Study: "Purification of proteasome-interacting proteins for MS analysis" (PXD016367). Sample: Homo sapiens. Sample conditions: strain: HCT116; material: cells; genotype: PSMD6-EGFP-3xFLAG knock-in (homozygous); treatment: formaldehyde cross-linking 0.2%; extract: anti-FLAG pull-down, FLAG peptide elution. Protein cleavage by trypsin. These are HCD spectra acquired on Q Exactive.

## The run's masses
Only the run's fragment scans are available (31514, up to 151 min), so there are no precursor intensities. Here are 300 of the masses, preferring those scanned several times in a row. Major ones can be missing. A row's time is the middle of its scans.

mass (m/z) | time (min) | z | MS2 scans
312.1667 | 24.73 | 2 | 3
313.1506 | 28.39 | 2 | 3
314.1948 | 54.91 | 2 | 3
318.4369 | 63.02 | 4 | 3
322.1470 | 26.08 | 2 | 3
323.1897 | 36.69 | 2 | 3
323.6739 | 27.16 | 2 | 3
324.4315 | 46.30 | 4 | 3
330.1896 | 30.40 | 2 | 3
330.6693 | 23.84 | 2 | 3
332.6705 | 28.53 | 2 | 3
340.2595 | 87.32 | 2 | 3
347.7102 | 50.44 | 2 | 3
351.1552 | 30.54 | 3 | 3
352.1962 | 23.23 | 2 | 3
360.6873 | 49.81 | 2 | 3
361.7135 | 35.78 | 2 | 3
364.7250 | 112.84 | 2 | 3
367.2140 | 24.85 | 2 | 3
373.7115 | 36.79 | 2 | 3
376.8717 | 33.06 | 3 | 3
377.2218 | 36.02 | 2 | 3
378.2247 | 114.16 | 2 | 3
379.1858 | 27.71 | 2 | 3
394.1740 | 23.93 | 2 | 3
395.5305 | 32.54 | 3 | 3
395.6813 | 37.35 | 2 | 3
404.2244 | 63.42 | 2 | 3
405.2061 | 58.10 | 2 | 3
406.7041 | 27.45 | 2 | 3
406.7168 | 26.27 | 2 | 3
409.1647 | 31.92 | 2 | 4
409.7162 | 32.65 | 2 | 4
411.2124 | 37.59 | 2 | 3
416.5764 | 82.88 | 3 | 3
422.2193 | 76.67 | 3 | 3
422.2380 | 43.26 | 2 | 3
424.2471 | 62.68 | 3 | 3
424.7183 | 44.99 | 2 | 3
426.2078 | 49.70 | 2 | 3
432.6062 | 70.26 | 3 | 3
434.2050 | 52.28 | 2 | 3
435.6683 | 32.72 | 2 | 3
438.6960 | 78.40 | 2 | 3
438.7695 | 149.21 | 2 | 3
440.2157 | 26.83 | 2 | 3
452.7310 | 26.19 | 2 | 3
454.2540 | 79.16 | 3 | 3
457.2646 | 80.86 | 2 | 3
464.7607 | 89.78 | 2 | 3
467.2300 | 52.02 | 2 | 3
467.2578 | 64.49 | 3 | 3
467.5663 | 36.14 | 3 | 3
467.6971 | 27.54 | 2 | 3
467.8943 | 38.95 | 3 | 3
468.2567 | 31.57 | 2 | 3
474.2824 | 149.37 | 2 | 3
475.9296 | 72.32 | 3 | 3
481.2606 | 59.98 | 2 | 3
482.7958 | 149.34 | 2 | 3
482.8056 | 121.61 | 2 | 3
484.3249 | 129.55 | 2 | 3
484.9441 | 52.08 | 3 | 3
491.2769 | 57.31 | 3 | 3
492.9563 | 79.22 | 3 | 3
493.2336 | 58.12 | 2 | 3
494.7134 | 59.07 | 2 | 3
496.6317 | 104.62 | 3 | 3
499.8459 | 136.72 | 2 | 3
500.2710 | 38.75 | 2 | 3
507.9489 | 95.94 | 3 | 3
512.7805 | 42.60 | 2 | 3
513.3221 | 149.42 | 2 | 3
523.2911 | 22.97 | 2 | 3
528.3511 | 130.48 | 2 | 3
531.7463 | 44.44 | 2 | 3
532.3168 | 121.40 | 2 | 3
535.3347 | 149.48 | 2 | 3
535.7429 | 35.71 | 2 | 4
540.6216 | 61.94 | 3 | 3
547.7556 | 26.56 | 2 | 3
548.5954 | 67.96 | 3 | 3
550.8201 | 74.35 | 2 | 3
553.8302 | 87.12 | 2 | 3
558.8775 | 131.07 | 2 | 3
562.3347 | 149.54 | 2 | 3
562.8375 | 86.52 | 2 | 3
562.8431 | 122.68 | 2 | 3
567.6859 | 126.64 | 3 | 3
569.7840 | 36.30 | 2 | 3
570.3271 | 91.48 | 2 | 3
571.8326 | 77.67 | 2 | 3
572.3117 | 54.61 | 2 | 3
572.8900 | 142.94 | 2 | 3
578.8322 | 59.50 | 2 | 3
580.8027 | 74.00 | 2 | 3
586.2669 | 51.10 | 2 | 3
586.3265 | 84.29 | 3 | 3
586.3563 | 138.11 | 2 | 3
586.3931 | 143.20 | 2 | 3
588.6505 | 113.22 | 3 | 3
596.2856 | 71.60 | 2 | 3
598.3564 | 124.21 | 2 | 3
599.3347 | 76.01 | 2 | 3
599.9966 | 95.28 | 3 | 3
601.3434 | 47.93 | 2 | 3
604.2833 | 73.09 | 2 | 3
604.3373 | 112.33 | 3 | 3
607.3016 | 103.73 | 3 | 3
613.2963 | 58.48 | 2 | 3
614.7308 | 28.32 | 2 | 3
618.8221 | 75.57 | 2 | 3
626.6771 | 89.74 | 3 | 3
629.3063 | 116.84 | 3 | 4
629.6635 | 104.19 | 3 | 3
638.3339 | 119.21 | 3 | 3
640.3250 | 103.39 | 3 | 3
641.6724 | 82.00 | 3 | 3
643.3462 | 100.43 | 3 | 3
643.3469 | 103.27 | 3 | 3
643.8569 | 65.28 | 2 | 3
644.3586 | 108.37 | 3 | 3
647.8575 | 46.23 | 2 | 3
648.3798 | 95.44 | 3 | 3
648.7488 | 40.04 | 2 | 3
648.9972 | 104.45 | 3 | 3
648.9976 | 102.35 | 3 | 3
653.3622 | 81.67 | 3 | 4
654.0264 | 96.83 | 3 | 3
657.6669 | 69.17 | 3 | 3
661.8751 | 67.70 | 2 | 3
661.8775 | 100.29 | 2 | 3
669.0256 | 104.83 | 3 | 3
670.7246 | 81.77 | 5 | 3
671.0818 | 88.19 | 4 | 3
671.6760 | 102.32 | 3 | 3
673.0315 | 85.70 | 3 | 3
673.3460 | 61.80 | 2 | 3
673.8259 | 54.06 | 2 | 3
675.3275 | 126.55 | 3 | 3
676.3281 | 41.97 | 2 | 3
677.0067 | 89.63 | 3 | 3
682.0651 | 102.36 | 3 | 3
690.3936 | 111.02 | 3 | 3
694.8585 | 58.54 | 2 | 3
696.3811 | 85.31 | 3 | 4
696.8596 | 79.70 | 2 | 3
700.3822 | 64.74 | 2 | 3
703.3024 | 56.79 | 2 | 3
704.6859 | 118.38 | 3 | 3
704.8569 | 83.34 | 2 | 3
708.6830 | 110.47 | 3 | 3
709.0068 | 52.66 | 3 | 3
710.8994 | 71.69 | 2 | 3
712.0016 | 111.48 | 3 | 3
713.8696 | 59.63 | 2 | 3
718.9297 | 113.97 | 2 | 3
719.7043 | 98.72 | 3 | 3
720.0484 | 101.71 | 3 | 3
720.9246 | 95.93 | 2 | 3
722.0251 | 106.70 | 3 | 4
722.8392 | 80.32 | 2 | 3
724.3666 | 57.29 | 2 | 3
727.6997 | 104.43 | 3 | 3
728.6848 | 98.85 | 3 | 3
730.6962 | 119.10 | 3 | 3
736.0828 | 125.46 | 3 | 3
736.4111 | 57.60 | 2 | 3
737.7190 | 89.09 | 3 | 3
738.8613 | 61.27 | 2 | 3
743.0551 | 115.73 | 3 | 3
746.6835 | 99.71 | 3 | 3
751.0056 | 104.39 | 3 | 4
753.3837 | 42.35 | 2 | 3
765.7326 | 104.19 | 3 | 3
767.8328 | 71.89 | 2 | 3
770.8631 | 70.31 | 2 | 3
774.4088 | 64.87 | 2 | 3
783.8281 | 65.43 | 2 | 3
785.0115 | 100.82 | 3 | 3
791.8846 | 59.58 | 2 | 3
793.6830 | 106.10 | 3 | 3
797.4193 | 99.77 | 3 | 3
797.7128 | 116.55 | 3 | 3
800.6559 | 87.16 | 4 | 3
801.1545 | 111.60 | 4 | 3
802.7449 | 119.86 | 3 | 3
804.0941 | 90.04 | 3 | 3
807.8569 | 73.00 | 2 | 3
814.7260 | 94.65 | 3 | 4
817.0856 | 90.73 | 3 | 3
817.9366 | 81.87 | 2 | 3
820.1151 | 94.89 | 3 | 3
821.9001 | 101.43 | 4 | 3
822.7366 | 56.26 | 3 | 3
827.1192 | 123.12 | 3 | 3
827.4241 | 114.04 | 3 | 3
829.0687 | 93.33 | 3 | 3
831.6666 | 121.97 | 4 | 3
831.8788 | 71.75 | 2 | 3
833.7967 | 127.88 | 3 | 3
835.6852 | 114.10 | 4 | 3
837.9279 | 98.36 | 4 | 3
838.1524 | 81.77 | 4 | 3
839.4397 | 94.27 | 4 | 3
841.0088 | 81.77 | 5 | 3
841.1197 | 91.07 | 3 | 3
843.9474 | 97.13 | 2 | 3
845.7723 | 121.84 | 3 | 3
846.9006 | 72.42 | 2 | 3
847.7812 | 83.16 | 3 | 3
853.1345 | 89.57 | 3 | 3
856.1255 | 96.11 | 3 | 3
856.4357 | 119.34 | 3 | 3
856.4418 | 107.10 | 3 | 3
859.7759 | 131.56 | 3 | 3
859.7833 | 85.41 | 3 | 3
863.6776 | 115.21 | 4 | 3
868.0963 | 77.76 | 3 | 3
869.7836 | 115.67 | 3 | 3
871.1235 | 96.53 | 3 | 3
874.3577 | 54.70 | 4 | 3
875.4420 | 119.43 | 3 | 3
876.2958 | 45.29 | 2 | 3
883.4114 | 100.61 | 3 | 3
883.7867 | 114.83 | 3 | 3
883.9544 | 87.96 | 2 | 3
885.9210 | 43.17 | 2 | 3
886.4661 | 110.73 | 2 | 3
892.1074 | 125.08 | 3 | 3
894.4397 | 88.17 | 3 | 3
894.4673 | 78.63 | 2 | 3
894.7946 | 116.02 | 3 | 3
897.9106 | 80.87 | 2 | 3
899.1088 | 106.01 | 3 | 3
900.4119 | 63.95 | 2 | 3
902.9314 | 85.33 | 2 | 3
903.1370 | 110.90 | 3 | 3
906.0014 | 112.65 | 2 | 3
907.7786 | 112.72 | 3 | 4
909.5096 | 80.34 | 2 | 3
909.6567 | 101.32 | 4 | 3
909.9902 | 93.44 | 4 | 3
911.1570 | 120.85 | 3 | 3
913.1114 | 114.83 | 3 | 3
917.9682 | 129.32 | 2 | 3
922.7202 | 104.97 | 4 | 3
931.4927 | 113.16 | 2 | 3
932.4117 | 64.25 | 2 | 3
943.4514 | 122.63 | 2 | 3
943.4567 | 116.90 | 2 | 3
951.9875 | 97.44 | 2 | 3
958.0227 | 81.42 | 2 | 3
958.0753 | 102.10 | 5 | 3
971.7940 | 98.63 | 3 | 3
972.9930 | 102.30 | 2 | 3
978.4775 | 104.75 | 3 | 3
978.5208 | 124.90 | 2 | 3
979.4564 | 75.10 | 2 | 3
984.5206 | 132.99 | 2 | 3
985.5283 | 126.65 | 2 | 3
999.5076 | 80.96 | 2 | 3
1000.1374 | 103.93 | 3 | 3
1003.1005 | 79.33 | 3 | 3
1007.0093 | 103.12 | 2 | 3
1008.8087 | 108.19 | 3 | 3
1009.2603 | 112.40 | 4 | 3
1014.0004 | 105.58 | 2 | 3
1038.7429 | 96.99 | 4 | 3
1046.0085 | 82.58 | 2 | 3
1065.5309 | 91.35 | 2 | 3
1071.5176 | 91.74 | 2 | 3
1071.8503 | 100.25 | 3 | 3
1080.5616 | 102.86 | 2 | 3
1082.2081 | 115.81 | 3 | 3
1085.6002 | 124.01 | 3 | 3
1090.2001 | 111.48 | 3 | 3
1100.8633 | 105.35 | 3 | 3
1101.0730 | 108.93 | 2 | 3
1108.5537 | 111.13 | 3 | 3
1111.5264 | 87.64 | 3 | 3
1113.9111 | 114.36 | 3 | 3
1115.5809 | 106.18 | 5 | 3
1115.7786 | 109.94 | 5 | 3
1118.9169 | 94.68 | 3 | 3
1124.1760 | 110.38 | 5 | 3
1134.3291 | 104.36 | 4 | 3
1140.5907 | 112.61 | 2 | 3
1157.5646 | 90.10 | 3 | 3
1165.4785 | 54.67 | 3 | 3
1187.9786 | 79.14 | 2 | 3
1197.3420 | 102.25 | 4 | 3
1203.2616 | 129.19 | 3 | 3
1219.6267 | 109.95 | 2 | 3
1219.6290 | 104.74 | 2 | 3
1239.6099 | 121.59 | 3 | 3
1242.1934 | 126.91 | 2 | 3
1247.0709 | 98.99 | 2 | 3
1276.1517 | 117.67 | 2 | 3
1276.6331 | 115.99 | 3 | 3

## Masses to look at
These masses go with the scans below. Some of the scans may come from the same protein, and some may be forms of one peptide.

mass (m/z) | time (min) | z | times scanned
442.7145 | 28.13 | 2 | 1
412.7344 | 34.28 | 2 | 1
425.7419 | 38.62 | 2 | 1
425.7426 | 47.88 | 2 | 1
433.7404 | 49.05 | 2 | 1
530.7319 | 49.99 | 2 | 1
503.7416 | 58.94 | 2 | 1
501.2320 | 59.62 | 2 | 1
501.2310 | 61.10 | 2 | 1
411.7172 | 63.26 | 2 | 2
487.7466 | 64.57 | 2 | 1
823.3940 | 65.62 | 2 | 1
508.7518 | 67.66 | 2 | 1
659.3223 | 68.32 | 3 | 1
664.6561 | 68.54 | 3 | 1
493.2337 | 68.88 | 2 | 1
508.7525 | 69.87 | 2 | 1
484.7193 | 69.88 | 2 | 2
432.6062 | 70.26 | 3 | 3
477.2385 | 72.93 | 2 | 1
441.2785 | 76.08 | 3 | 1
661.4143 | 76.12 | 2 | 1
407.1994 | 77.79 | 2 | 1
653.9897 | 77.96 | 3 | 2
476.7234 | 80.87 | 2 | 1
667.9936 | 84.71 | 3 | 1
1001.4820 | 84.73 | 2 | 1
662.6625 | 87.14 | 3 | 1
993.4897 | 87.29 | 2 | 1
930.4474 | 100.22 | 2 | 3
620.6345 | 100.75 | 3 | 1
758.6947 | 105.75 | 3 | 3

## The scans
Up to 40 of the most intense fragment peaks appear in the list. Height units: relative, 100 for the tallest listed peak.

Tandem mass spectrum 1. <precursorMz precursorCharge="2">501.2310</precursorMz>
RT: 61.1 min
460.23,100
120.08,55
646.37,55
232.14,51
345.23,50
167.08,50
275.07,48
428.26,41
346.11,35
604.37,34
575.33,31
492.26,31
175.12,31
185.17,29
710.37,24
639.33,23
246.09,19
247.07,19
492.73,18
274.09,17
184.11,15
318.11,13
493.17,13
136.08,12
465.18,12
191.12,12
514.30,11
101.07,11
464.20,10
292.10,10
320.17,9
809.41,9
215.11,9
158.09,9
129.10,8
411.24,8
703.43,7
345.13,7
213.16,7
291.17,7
Fragment annotation:
120.08	imm F
646.37	y6-CH4SO
232.14	y2
345.23	y3
275.07	b2-NH3
428.26	y4-CH4SO
346.11	b3-NH3
575.33	y5-CH4SO
492.26	y4
175.12	y1
710.37	y6
639.33	y5
274.09	b2-H2O
101.07	a1
292.10	b2
320.17	y5^2
215.11	y2-NH3
158.09	y1-NH3
345.13	b3-H2O
Peptide call: QM(diox)AFM(ox)LGR, good, 90%

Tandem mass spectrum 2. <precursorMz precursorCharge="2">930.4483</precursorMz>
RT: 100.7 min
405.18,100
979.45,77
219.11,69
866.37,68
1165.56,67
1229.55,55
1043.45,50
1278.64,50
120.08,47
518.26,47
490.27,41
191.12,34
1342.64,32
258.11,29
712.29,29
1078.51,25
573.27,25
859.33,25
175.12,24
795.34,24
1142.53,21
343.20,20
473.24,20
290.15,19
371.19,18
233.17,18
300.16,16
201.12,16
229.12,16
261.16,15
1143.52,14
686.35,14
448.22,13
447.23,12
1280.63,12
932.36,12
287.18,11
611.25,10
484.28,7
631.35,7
Fragment annotation:
405.18	b4
979.45	y9-CH4SO
219.11	b2
866.37	y8-CH4SO
1165.56	y11-CH4SO
1229.55	y11
1043.45	y9
1278.64	y12-CH4SO
120.08	imm F
518.26	b5
490.27	a5
191.12	a2
1342.64	y12
258.11	int AAD
712.29	y6
1078.51	y10-CH4SO
859.33	y7
175.12	y1
1142.53	y10
290.15	b3
371.19	int AADI
300.16	int ADI
201.12	int IS
229.12	int DI
448.22	y4
611.25	y5
631.35	b6
Peptide call: FAADIISVLAM(ox)TM(diox)SGER, good, 90%

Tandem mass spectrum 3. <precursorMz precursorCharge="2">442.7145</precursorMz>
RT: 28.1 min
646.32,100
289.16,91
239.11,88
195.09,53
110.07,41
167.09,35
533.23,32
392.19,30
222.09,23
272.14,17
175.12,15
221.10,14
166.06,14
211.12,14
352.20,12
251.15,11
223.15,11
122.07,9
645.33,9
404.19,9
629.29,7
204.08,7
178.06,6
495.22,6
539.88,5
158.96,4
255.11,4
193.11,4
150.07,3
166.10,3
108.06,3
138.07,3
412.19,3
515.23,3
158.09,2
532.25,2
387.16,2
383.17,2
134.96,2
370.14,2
Fragment annotation:
646.32	y5
289.16	y2
239.11	b2
110.07	imm H
533.23	y4
392.19	y6^2
272.14	y2-NH3
175.12	y1
221.10	b2-H2O
211.12	a2
352.20	b3
251.15	int HL
223.15	int HL-CO
404.19	y3
629.29	y5-NH3
495.22	int HLEN(deam)
515.23	y4-H2O
158.09	y1-NH3
387.16	y3-NH3
Peptide call: THLEN(deam)NR, firm, 99%

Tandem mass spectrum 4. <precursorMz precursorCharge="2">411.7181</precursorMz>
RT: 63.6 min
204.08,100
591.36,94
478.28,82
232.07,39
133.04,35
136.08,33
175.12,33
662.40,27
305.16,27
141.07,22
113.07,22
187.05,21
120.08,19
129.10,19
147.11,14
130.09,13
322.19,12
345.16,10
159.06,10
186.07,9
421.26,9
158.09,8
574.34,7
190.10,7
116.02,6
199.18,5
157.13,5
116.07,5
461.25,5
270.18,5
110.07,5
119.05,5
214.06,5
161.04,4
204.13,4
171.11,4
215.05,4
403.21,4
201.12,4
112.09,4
Fragment annotation:
204.08	a2
591.36	y5
478.28	y4
232.07	b2
133.04	a1
175.12	y1
662.40	y6
305.16	y2-NH3
120.08	imm F
322.19	y2
345.16	b3
421.26	y3
158.09	y1-NH3
574.34	y5-NH3
461.25	y4-NH3
270.18	int LGV
214.06	b2-H2O
171.11	int LG
403.21	precursor-NH3^2
112.09	imm R-NH3
Peptide call: C(cam)ALGVFR, firm, 99%

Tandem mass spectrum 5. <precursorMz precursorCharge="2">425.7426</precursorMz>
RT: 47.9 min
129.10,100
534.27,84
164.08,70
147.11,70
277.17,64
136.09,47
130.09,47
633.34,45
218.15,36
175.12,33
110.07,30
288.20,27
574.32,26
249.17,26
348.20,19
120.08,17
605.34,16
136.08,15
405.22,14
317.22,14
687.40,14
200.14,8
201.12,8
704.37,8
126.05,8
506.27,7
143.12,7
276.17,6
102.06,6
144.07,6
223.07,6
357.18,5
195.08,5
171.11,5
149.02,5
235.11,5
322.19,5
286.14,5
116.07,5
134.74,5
Fragment annotation:
129.10	y1-H2O
534.27	b5
164.08	b1
147.11	y1
277.17	b2
136.09	a1
130.09	y1-NH3
633.34	b6
218.15	y2
110.07	imm H
574.32	y6
249.17	a2
348.20	b3
605.34	a6
405.22	b4
317.22	y3
687.40	y7
200.14	y2-H2O
201.12	y2-NH3
704.37	b7
506.27	a5
143.12	int VA-CO
102.06	imm E
357.18	int AGEV
171.11	int VA
Peptide call: (+26)-HLAGEVAK, good, 90%

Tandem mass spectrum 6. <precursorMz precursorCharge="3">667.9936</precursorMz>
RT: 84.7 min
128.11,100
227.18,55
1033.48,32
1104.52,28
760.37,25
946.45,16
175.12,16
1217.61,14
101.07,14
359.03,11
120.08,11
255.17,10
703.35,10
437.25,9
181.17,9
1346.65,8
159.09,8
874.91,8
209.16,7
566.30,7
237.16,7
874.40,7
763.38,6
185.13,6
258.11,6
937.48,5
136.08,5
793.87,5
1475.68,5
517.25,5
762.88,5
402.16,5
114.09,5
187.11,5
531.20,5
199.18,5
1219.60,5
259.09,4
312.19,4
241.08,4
Fragment annotation:
128.11	a1
227.18	a2
1033.48	y8
1104.52	y9
760.37	y6
946.45	y7
175.12	y1
1217.61	y10
101.07	imm Q
255.17	b2
703.35	y5
437.25	y3
1346.65	y11
159.09	imm W
874.91	y15^2+i
566.30	y4
237.16	b2-H2O
874.40	y15^2
185.13	int LA
258.11	int QE
136.08	imm Y
793.87	y13-NH3^2
1475.68	y12
517.25	y8^2
402.16	int GSQE
259.09	int EE
312.19	b3
241.08	int EE-H2O
Peptide call: (ac)-LVGSQEELASWGHEYVR, good, 85%; or another sequence or form, speculative, 15%

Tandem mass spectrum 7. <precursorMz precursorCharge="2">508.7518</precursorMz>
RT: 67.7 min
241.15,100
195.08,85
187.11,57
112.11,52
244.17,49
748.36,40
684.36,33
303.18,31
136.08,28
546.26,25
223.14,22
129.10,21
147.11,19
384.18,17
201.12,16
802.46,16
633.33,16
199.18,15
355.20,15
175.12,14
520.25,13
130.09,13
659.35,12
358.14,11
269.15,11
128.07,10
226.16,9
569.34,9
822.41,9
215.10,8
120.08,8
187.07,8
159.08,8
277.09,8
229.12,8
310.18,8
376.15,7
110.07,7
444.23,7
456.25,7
Fragment annotation:
241.15	a2
244.17	y2
748.36	y6
684.36	y6-CH4SO
129.10	y1-H2O
147.11	y1
384.18	b3
633.33	y5
355.20	y3-H2O
520.25	y4
130.09	y1-NH3
269.15	b2
128.07	a1
226.16	y2-H2O
376.15	int DIM(ox)
456.25	y4-CH4SO
Peptide call: (+26)-ELDIM(ox)EPK, good, 85%; or another sequence or form, speculative, 15%

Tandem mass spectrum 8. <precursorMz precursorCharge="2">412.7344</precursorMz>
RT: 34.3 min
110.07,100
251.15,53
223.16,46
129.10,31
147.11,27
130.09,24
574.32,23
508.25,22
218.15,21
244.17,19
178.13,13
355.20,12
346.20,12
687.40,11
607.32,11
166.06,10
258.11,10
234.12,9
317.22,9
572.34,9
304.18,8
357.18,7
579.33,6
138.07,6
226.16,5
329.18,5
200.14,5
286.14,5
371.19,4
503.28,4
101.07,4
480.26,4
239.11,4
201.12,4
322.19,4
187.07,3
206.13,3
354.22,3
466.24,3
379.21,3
Relative to scan 5, this peptide measures about 26.02 Da lighter. The peaks in common include scan 5's y1, y2, y3, y6 and y7. Moved by the same mass: scan 5's b2 to 251.15, b3 to 322.19, b4 to 379.21, b5 to 508.25, b6 to 607.32.
Fragment annotation:
110.07	imm H
251.15	b2
223.16	a2
129.10	y1-H2O
147.11	y1
130.09	y1-NH3
574.32	y6
508.25	b5
218.15	y2
687.40	y7
607.32	b6
258.11	int AGE
317.22	y3
304.18	b3-H2O
357.18	int AGEV
579.33	a6
200.14	y2-H2O
286.14	int GEV
371.19	int LAGE
503.28	y5
480.26	a5
201.12	y2-NH3
322.19	b3
187.07	int GE
379.21	b4
Peptide call: HLAGEVAK, firm, 99%

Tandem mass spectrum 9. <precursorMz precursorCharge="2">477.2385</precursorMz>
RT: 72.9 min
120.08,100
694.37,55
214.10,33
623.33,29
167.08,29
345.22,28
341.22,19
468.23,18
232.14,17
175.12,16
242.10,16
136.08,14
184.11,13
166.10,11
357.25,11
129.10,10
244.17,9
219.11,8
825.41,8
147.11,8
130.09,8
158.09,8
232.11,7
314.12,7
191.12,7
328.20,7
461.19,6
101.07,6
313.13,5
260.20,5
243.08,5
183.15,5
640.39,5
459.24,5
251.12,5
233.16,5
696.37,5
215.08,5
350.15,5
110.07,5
Compared with scan 1, this peptide measures about 47.99 Da lighter. Shared peaks include scan 1's y1, y2 and y3.
Fragment annotation:
120.08	imm F
694.37	y6
623.33	y5
345.22	y3
468.23	precursor-H2O^2
232.14	y2
175.12	y1
242.10	b2-H2O
219.11	int AF
825.41	y7
158.09	y1-NH3
232.11	a2
314.12	b3-NH3
191.12	int AF-CO
328.20	y3-NH3
461.19	b4-NH3
101.07	a1
313.13	b3-H2O
243.08	b2-NH3
459.24	y4-NH3
350.15	int MAF
Peptide call: QMAFMLGR, firm, 99%

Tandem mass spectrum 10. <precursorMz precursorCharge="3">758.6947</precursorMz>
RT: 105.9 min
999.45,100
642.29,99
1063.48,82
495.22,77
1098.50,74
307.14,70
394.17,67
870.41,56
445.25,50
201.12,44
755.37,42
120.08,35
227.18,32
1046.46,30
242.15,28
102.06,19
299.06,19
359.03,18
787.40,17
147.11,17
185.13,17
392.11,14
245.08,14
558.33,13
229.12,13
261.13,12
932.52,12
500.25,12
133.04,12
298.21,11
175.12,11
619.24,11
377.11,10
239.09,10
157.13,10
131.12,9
Fragment annotation:
999.45	y8
642.29	y5
1063.48	b9
495.22	y4
1098.50	y9
307.14	y2
394.17	y3
870.41	y7
445.25	b4
201.12	int VE-CO
755.37	y6
120.08	imm F
1046.46	b9-NH3
102.06	imm E
787.40	b7
147.11	y1
185.13	b2
392.11	int DM(ox)E
245.08	int ED
558.33	b5
229.12	int VE
261.13	int LM(ox)
133.04	imm C(cam)
298.21	b3
377.11	int NDM(ox)
157.13	a2
Peptide call: LALM(ox)LNDM(ox)ELVEDIFTSC(cam)K, firm, 99%

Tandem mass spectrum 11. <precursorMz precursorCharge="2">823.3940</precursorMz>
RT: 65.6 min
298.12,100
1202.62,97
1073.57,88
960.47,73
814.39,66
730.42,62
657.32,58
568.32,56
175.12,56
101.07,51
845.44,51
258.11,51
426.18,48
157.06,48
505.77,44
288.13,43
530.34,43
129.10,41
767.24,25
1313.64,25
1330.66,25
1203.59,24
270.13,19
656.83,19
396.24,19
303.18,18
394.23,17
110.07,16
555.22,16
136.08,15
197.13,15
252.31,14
Fragment annotation:
298.12	b2-H2O
1202.62	y10
1073.57	y9
960.47	y8
814.39	precursor-H2O^2
730.42	y6
657.32	y11-NH3^2
175.12	y1
101.07	imm Q
845.44	y7
258.11	int QE
426.18	b3-H2O
288.13	a2
530.34	y4
1313.64	y11-NH3
1330.66	y11
656.83	y11-H2O^2
303.18	y2
555.22	b4-H2O
Peptide call: EWQELDDAEKVQR, firm, 99%

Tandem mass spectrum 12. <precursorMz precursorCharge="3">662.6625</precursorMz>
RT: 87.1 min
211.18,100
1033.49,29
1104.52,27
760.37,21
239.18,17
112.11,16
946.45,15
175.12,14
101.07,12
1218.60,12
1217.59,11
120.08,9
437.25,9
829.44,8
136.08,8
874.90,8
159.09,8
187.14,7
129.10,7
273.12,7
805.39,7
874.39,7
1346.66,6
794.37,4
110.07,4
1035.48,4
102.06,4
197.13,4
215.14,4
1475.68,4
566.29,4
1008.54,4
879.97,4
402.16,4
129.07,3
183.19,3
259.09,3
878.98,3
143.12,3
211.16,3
Compared with scan 6, this peptide measures about 15.99 Da lighter. Recurring here: scan 6's y6, y7, y8, y9, y10, y11, y12 and y15^2. Moved by the same mass: that scan's b2 to 239.18.
Fragment annotation:
211.18	a2
1033.49	y8
1104.52	y9
760.37	y6
239.18	b2
112.11	a1
946.45	y7
175.12	y1
101.07	imm Q
1218.60	y10+i
1217.59	y10
437.25	y3
136.08	imm Y
159.09	imm W
273.12	int GSQ
874.39	y15^2
1346.66	y11
110.07	imm H
102.06	imm E
1475.68	y12
566.29	y4
402.16	int GSQE
259.09	int EE
Peptide call: (+26)-LVGSQEELASWGHEYVR, fair, 80%; or another sequence or form, speculative, 20%

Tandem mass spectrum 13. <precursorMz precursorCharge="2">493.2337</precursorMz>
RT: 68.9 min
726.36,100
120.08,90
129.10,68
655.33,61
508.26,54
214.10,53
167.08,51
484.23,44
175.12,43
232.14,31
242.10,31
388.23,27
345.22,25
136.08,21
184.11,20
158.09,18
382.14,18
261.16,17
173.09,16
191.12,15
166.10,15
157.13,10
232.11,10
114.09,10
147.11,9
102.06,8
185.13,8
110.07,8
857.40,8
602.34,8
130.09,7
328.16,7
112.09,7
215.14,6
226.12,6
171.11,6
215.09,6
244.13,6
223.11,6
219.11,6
Against scan 1, this peptide measures about 15.99 Da lighter. Shared peaks include that scan's y1, y2 and y3.
Fragment annotation:
726.36	y6
120.08	imm F
655.33	y5
508.26	y4
484.23	precursor-H2O^2
175.12	y1
232.14	y2
242.10	b2-H2O
345.22	y3
158.09	y1-NH3
382.14	int AFM(diox)
191.12	int AF-CO
232.11	a2
857.40	y7
328.16	y5^2
112.09	imm R-NH3
171.11	int LG
219.11	int AF
Peptide call: QMAFM(diox)LGR, good, 90%

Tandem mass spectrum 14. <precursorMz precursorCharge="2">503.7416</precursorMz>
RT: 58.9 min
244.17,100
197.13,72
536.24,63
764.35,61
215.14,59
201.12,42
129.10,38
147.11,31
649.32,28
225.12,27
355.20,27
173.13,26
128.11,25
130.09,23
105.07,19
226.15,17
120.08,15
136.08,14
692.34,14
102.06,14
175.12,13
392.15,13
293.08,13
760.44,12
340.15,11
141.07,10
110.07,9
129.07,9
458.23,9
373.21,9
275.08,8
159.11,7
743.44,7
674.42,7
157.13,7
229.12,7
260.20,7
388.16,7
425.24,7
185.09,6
Fragment annotation:
244.17	y2
536.24	y4
764.35	y6
215.14	a2
201.12	int LD-CO
129.10	y1-H2O
147.11	y1
649.32	y5
225.12	b2-H2O
355.20	y3-H2O
130.09	y1-NH3
226.15	y2-H2O
102.06	a1
392.15	int DIM(diox)
293.08	int M(diox)E
340.15	b3-H2O
373.21	y3
229.12	int LD
Peptide call: ELDIM(diox)EPK, good, 90%

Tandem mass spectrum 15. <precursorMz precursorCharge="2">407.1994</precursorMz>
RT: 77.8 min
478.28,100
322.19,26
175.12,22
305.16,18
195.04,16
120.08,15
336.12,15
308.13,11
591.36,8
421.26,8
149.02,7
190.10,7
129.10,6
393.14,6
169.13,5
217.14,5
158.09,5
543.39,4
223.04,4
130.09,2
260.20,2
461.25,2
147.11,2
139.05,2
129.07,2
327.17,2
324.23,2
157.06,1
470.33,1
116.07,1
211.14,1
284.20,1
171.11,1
Compared with scan 4, the neutral mass is about 9.04 Da lighter. Recurring here: scan 4's y1, y2, y3, y4 and y5. Shifted by that mass: scan 4's b2 to 223.04, b3 to 336.12.
Fragment annotation:
478.28	y4
322.19	y2
175.12	y1
305.16	y2-NH3
195.04	a2
120.08	imm F
336.12	b3
308.13	a3
591.36	y5
421.26	y3
393.14	b4
158.09	y1-NH3
223.04	b2
461.25	y4-NH3
171.11	int LG
Peptide call: C(triox)ALGVFR, good, 85%; or another sequence or form, speculative, 15%

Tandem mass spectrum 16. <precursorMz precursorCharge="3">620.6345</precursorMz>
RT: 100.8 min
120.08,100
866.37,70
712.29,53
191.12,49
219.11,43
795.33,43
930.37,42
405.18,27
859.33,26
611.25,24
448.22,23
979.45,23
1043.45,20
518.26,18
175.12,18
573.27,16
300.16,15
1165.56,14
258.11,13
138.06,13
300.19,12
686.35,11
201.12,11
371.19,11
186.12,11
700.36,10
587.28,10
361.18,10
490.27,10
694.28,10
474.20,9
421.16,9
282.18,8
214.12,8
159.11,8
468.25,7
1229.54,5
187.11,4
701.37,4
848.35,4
Same neutral mass as scan 2, at another charge and at about the same time. Shared peaks include that scan's b5, y1, y4, y5, y6, y7, y9 and y11.
Fragment annotation:
120.08	imm F
866.37	y8-CH4SO
712.29	y6
191.12	a2
219.11	b2
795.33	y7-CH4SO
930.37	y8
405.18	b4
859.33	y7
611.25	y5
448.22	y4
979.45	y9-CH4SO
1043.45	y9
518.26	b5
175.12	y1
300.16	int ADI
1165.56	y11-CH4SO
258.11	int AAD
300.19	int ISV
201.12	int IS
371.19	int AADI
700.36	b7-H2O
361.18	y3
490.27	a5
694.28	y6-H2O
421.16	y7-H2O^2
282.18	int ISV-H2O
159.11	int SV-CO
1229.54	y11
187.11	int SV
Peptide call: FAADIISVLAM(ox)TM(diox)SGER, good, 90%

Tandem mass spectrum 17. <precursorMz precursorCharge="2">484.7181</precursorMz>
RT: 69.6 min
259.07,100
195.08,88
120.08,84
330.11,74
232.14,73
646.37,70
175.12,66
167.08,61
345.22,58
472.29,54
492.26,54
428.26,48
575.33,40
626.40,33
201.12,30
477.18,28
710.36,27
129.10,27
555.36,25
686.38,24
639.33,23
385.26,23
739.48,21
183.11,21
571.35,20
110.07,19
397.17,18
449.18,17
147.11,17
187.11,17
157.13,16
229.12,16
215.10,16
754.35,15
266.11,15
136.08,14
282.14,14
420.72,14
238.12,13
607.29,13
Against scan 9, the neutral mass is about 14.96 Da heavier. The peaks in common include that scan's y1, y2 and y3.
Fragment annotation:
259.07	b2
195.08	b2-CH4SO
120.08	imm F
330.11	b3
232.14	y2
646.37	y6-CH4SO
175.12	y1
345.22	y3
492.26	y4
428.26	y4-CH4SO
575.33	y5-CH4SO
477.18	b4
710.36	y6
639.33	y5
449.18	a4
266.11	b3-CH4SO
238.12	y4-NH3^2
Peptide call: (pyro)-QM(ox)AFM(ox)LGR, firm, 99%

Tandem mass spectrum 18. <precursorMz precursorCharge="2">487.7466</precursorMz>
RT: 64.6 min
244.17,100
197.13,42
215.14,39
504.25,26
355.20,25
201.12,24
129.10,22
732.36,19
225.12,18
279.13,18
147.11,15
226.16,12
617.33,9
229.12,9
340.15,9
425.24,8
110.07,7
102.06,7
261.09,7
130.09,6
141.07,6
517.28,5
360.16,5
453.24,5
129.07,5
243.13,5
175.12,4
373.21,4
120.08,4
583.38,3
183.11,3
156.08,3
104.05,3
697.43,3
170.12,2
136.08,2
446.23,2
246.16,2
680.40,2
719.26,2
Relative to scan 14, this peptide measures about 31.99 Da lighter. Shared peaks include that scan's y1, y2 and y3. Shifted by that mass: scan 14's y4 to 504.25, y5 to 617.33, y6 to 732.36.
Fragment annotation:
244.17	y2
215.14	a2
504.25	y4
355.20	y3-H2O
201.12	int LD-CO
129.10	y1-H2O
732.36	y6
225.12	b2-H2O
147.11	y1
226.16	y2-H2O
617.33	y5
229.12	int LD
340.15	b3-H2O
102.06	a1
261.09	int ME
130.09	y1-NH3
360.16	int DIM
453.24	b4-H2O
243.13	b2
373.21	y3
104.05	imm M
Peptide call: ELDIMEPK, firm, 99%

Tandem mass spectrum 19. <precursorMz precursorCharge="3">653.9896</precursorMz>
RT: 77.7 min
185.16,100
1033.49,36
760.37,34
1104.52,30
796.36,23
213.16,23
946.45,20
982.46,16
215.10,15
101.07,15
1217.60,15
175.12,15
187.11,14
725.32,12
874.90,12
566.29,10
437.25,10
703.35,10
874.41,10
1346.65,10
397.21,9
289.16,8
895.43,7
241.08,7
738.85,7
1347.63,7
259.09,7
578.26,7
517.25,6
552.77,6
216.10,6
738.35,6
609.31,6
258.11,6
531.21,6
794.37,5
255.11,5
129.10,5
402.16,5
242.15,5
Compared with scan 6, the neutral mass is about 42.01 Da lighter. Recurring here: scan 6's y6, y7, y8, y8^2, y9, y10, y11 and y15^2. Moved by the same mass: scan 6's b2 to 213.16.
Fragment annotation:
185.16	a2
1033.49	y8
760.37	y6
1104.52	y9
213.16	b2
946.45	y7
101.07	imm Q
1217.60	y10
175.12	y1
874.90	y15^2+i
566.29	y4
437.25	y3
703.35	y5
874.41	y15^2
1346.65	y11
241.08	int EE-H2O
738.85	y12^2+i
259.09	int EE
517.25	y8^2
552.77	y9^2
216.10	int SQ
738.35	y12^2
609.31	y10^2
258.11	int QE
402.16	int GSQE
Peptide call: LVGSQEELASWGHEYVR, firm, 99%

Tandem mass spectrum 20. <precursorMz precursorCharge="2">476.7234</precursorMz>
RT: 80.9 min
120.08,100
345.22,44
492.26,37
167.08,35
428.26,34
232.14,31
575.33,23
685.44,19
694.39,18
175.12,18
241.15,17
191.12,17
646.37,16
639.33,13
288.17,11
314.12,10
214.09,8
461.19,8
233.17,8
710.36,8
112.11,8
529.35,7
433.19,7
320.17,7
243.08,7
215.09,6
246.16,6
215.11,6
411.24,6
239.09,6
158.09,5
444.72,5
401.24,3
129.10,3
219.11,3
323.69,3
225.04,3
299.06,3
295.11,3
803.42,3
Against scan 17, this peptide measures about 15.99 Da lighter. Recurring here: that scan's y1, y2, y3, y4, y5 and y6. Shifted by that mass: that scan's b2 to 243.08, b3 to 314.12, b4 to 461.19.
Fragment annotation:
120.08	imm F
345.22	y3
492.26	y4
428.26	y4-CH4SO
232.14	y2
575.33	y5-CH4SO
175.12	y1
191.12	int AF-CO
646.37	y6-CH4SO
639.33	y5
288.17	y5-CH4SO^2
314.12	b3
461.19	b4
710.36	y6
433.19	a4
320.17	y5^2
243.08	b2
215.09	a2
215.11	y2-NH3
158.09	y1-NH3
444.72	precursor-CH4SO^2
219.11	int AF
295.11	int FM(ox)
Peptide call: (pyro)-QMAFM(ox)LGR, firm, 99%

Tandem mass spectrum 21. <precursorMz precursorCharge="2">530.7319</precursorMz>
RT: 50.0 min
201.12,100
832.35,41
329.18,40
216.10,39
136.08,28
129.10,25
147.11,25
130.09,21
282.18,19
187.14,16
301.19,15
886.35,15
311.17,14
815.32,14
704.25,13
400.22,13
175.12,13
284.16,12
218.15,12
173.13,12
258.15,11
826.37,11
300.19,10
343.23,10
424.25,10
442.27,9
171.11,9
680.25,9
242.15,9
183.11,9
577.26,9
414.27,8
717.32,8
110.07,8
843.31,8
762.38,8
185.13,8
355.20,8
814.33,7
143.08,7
Fragment annotation:
201.12	a2
832.35	y7
136.08	imm Y
129.10	y1-H2O
147.11	y1
130.09	y1-NH3
815.32	y7-NH3
218.15	y2
680.25	b6
717.32	y6
843.31	b7
814.33	y7-H2O
Peptide call: DIDENAYAK with a sodium ion in place of a proton (+21.982 Da); the site is not settled, good, 90%

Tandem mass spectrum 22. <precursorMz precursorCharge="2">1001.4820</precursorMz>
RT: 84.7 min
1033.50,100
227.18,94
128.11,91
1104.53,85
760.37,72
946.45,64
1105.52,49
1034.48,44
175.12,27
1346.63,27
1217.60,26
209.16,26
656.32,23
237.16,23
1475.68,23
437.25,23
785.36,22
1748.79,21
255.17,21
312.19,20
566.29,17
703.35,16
The same neutral mass as scan 6, at another charge and at about the same time. Shared peaks include scan 6's y5, y6, y7, y8, y9, y10, y11 and y12.
Fragment annotation:
1033.50	y8
227.18	a2
128.11	a1
1104.53	y9
760.37	y6
946.45	y7
175.12	y1
1346.63	y11
1217.60	y10
656.32	b6
237.16	b2-H2O
1475.68	y12
437.25	y3
785.36	b7
255.17	b2
312.19	b3
566.29	y4
703.35	y5
Peptide call: (ac)-LVGSQEELASWGHEYVR, good, 90%

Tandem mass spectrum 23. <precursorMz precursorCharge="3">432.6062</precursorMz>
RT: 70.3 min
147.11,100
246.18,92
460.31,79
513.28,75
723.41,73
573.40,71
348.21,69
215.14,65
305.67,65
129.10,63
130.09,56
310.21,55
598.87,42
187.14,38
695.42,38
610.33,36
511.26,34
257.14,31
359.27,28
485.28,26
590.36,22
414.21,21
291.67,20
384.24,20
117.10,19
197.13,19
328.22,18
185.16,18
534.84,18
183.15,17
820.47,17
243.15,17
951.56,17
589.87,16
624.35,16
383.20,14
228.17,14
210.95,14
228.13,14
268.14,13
Fragment annotation:
147.11	y1
246.18	y2
460.31	y4
513.28	b4
723.41	b6
573.40	y5
215.14	int LT
305.67	b5^2
129.10	y1-H2O
130.09	y1-NH3
310.21	int LLT-H2O
598.87	y10^2
187.14	int LT-CO
695.42	a6
610.33	b5
511.26	int QREP
257.14	b4^2
359.27	y3
485.28	a4
590.36	y10-NH3^2
414.21	int QRE
384.24	b3
197.13	int LT-H2O
328.22	int LLT
534.84	y9^2
589.87	y10-H2O^2
383.20	int REP
228.17	y2-H2O
228.13	b2
Peptide call: VQREPLLTLVK, firm, 99%

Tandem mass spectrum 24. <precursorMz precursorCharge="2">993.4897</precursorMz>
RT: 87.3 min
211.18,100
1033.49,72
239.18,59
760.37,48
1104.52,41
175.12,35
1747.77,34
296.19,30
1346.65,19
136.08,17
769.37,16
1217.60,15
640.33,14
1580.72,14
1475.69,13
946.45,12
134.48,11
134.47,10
Relative to scan 19, the neutral mass is about 26.02 Da heavier. Recurring here: scan 19's y1, y6, y7, y8, y9, y10 and y11. Shifted by that mass: that scan's b2 to 239.18.
Fragment annotation:
211.18	a2
1033.49	y8
239.18	b2
760.37	y6
1104.52	y9
175.12	y1
296.19	b3
1346.65	y11
136.08	imm Y
769.37	b7
1217.60	y10
640.33	b6
1475.69	y12
946.45	y7
Peptide call: (+26)-LVGSQEELASWGHEYVR, good, 85%; or another sequence or form, speculative, 15%

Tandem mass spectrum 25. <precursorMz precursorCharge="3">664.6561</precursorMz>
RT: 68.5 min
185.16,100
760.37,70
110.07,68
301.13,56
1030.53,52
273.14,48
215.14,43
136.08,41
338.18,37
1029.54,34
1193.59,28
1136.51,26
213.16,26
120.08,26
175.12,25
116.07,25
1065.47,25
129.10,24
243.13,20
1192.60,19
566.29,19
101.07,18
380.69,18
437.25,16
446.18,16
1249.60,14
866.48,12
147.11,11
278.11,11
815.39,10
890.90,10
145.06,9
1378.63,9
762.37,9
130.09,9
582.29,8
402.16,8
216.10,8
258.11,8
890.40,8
Compared with scan 19, the neutral mass is about 32.00 Da heavier. Recurring here: scan 19's b2, y1, y3, y4 and y6. Shifted by that mass, divided by the ion's charge: scan 19's y8 to 1065.47, y9 to 1136.51, y10 to 1249.60, y11 to 1378.63, y15^2 to 890.40.
Fragment annotation:
185.16	a2
760.37	y6
110.07	imm H
215.14	int EL-CO
136.08	imm Y
1136.51	y9
213.16	b2
175.12	y1
1065.47	y8
243.13	int EL
566.29	y4
101.07	imm Q
380.69	y6^2
437.25	y3
1249.60	y10
890.90	y15^2+i
145.06	int GS
1378.63	y11
402.16	int GSQE
216.10	int SQ
258.11	int QE
890.40	y15^2
Peptide call: LVGSQEELASW(diox)GHEYVR, good, 85%; or another sequence or form, speculative, 15%

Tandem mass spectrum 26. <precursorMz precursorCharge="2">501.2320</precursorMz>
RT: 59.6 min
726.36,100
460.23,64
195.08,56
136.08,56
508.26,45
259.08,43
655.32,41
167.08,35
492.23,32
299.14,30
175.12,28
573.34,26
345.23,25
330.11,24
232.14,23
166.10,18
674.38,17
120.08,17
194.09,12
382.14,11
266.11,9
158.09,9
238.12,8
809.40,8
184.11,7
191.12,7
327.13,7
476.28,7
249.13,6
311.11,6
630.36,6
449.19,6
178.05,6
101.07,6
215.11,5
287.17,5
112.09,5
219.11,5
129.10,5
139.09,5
Same precursor as scan 1. A modification may sit on another residue here, which would move the fragments between the two sites. Recurring here: scan 1's y1, y2 and y3.
Fragment annotation:
726.36	y6
508.26	y4
259.08	b2-NH3
655.32	y5
492.23	precursor-H2O^2
175.12	y1
345.23	y3
330.11	b3-NH3
232.14	y2
120.08	imm F
382.14	int AFM(diox)
158.09	y1-NH3
809.40	y7-CH4SO
191.12	int AF-CO
311.11	int FM(diox)
101.07	a1
215.11	y2-NH3
112.09	imm R-NH3
219.11	int AF
Peptide call: QM(ox)AFM(diox)LGR, good, 90%

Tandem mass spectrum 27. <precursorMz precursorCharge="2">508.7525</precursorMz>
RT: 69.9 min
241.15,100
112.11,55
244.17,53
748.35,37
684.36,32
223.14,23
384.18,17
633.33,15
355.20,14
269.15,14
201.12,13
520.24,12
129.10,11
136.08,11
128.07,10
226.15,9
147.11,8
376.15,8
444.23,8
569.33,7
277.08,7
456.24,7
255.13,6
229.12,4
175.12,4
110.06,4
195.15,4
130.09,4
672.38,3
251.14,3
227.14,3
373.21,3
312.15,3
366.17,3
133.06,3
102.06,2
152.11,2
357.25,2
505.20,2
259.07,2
Same precursor as scan 7, but 2 min later. Shared peaks include scan 7's b2, b3, y1, y2, y4, y5 and y6.
Fragment annotation:
241.15	a2
244.17	y2
748.35	y6
684.36	y6-CH4SO
384.18	b3
633.33	y5
355.20	y3-H2O
269.15	b2
201.12	int LD-CO
520.24	y4
129.10	y1-H2O
128.07	a1
226.15	y2-H2O
147.11	y1
376.15	int DIM(ox)
569.33	y5-CH4SO
277.08	int M(ox)E
456.24	y4-CH4SO
229.12	int LD
130.09	y1-NH3
251.14	b2-H2O
227.14	y2-NH3
373.21	y3
366.17	b3-H2O
102.06	imm E
505.20	int DIM(ox)E
259.07	int M(ox)E-H2O
Peptide call: (+26)-ELDIM(ox)EPK, fair, 80%; or another sequence or form, speculative, 20%

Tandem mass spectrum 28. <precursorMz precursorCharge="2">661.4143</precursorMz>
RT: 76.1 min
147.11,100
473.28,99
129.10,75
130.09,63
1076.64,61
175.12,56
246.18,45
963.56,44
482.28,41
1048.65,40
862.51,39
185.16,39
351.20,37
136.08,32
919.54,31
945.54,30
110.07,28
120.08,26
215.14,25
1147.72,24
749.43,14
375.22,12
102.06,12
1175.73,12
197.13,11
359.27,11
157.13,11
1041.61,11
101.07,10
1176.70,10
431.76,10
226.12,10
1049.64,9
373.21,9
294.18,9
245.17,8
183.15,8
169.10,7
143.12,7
Relative to scan 23, this peptide measures about 26.02 Da heavier. Recurring here: scan 23's y1, y2 and y3. Shifted by that mass: that scan's b6 to 749.43.
Fragment annotation:
147.11	y1
473.28	b8-H2O^2
129.10	y1-H2O
130.09	y1-NH3
1076.64	b9
246.18	y2
963.56	b8
482.28	b8^2
1048.65	a9
862.51	b7
945.54	b8-H2O
215.14	int LT
749.43	b6
375.22	b6^2
102.06	imm E
197.13	int LT-H2O
359.27	y3
101.07	imm Q
431.76	b7^2
Peptide call: (+26)-VQREPLLTLVK, tentative, 60%; or another sequence or form, tentative, 40%

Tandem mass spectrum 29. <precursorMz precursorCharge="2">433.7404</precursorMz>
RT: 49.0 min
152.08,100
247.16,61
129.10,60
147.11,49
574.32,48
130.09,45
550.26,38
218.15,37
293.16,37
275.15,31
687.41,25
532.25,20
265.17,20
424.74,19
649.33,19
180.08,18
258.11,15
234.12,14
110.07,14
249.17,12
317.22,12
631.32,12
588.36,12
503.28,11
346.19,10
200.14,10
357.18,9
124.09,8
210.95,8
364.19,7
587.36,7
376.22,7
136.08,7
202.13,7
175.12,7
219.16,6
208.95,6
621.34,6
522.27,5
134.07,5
Relative to scan 8, this peptide measures about 42.01 Da heavier. Recurring here: that scan's y1, y2, y3, y5, y6 and y7. Shifted by that mass: scan 8's b2 to 293.16, b3 to 364.19, b5 to 550.26, b6 to 649.33.
Fragment annotation:
152.08	a1
129.10	y1-H2O
147.11	y1
574.32	y6
130.09	y1-NH3
550.26	b5
218.15	y2
293.16	b2
275.15	b2-H2O
687.41	y7
532.25	b5-H2O
265.17	a2
424.74	precursor-H2O^2
649.33	b6
180.08	b1
258.11	int AGE
110.07	imm H
317.22	y3
631.32	b6-H2O
503.28	y5
346.19	b3-H2O
200.14	y2-H2O
357.18	int AGEV
364.19	b3
621.34	a6
522.27	a5
Peptide call: (ac)-HLAGEVAK, good, 90%

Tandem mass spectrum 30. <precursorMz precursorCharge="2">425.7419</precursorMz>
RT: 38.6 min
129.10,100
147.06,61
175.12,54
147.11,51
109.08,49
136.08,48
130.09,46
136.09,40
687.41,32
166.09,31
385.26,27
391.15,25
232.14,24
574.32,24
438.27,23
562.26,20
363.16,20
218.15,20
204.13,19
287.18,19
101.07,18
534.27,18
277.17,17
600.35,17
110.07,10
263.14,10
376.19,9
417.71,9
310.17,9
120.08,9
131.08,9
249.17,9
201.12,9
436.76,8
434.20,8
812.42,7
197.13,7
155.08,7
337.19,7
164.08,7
Same precursor as scan 5, but 9 min earlier. Shared peaks include scan 5's b1, b2, b5, y1, y2, y6 and y7.
Fragment annotation:
129.10	y1-H2O
147.11	y1
130.09	y1-NH3
136.09	a1
687.41	y7
574.32	y6
218.15	y2
534.27	b5
277.17	b2
110.07	imm H
249.17	a2
201.12	y2-NH3
164.08	b1
Peptide call: (+26)-HLAGEVAK, fair, 80%; or another sequence or form, speculative, 20%

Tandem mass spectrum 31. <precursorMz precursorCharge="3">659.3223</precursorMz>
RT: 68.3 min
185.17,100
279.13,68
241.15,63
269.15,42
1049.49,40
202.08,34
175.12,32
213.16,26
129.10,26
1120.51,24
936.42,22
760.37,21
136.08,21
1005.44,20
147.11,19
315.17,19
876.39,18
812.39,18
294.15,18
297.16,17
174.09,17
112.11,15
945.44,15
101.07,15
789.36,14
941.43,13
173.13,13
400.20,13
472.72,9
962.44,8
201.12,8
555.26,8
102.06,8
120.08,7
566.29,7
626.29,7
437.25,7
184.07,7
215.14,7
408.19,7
Compared with scan 19, this peptide measures about 16.00 Da heavier. The peaks in common include scan 19's b2, y1, y3, y4 and y6. Moved by the same mass: scan 19's y7 to 962.44, y8 to 1049.49, y9 to 1120.51.
Fragment annotation:
185.17	a2
1049.49	y8
175.12	y1
213.16	b2
1120.51	y9
760.37	y6
136.08	imm Y
101.07	imm Q
472.72	y7-H2O^2
962.44	y7
102.06	imm E
566.29	y4
437.25	y3
Peptide call: LVGSQEELASW(ox)GHEYVR, good, 90%

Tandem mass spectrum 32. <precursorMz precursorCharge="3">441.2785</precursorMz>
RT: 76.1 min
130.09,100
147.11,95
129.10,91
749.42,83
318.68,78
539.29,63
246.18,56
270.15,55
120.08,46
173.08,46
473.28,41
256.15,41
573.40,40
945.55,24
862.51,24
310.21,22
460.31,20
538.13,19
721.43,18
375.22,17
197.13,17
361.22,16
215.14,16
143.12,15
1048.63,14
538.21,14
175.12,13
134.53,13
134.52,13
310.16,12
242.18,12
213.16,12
Relative to scan 23, this peptide measures about 26.02 Da heavier. The peaks in common include that scan's y1, y2, y4 and y5. Shifted by that mass, divided by the ion's charge: scan 23's b4 to 539.29, b4^2 to 270.15, b5^2 to 318.68, b6 to 749.42.
Fragment annotation:
130.09	y1-NH3
147.11	y1
129.10	y1-H2O
749.42	b6
318.68	b5^2
539.29	b4
246.18	y2
270.15	b4^2
473.28	b8-H2O^2
573.40	y5
945.55	b8-H2O
862.51	b7
460.31	y4
721.43	a6
375.22	b6^2
197.13	int LT-H2O
215.14	int LT
310.16	b5-NH3^2
213.16	int LV
Peptide call: (+26)-VQREPLLTLVK, good, 85%; or another sequence or form, speculative, 15%

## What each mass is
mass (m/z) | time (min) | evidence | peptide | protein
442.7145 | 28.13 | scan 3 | THLEN(deam)NR | PSMD2
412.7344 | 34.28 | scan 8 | HLAGEVAK | PSMD2
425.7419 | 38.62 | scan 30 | (+26)-HLAGEVAK (uncertain) | PSMD2, if the peptide is right
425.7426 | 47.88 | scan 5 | (+26)-HLAGEVAK | PSMD2
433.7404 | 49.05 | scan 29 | (ac)-HLAGEVAK | PSMD2
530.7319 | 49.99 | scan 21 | DIDENAYAK + a sodium ion in place of a proton (+21.982 Da) (site open) | PSMD2
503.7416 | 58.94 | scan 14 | ELDIM(diox)EPK | PSMD2
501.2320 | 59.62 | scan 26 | QM(ox)AFM(diox)LGR | PSMD2
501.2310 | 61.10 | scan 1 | QM(diox)AFM(ox)LGR | PSMD2
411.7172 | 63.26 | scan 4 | C(cam)ALGVFR | PSMD2
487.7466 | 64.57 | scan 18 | ELDIMEPK | PSMD2
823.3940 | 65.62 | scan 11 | EWQELDDAEKVQR | PSMD2
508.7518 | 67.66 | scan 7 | (+26)-ELDIM(ox)EPK | PSMD2
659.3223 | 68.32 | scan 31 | LVGSQEELASW(ox)GHEYVR | PSMD2
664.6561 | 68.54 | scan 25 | LVGSQEELASW(diox)GHEYVR | PSMD2
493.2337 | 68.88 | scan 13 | QMAFM(diox)LGR | PSMD2
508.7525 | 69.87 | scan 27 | (+26)-ELDIM(ox)EPK (uncertain) | PSMD2, if the peptide is right
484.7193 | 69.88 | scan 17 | (pyro)-QM(ox)AFM(ox)LGR | PSMD2
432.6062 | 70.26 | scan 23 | VQREPLLTLVK | PSMD2
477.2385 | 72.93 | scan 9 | QMAFMLGR | PSMD2
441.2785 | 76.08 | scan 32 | (+26)-VQREPLLTLVK | PSMD2
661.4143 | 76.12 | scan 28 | (+26)-VQREPLLTLVK (uncertain) | PSMD2, if the peptide is right
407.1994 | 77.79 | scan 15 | C(triox)ALGVFR | PSMD2
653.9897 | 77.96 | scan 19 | LVGSQEELASWGHEYVR | PSMD2
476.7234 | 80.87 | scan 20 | (pyro)-QMAFM(ox)LGR | PSMD2
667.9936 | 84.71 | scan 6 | (ac)-LVGSQEELASWGHEYVR | PSMD2
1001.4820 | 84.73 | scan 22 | (ac)-LVGSQEELASWGHEYVR | PSMD2
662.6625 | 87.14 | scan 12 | (+26)-LVGSQEELASWGHEYVR (uncertain) | PSMD2, if the peptide is right
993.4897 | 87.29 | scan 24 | (+26)-LVGSQEELASWGHEYVR | PSMD2
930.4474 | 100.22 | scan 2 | FAADIISVLAM(ox)TM(diox)SGER | PSMD2
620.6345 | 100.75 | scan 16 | FAADIISVLAM(ox)TM(diox)SGER | PSMD2
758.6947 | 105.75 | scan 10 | LALM(ox)LNDM(ox)ELVEDIFTSC(cam)K | PSMD2

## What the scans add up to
- Scans 1, 2, 3, 4, 5, 6, 7, 8, 9, 10, 11, 13, 14, 15, 16, 17, 18, 19, 20, 21, 22, 23, 24, 25, 26, 29, 31 and 32: 11 peptides of 26S proteasome non-ATPase regulatory subunit 2 (PSMD2, Q13200). These scans cover residues 121-137, 144-189, 220-228, 251-257, 268-286, 293-300, 336-343 and 351-357 of its 908 residues. Scans 12, 27, 28 and 30 may belong here too.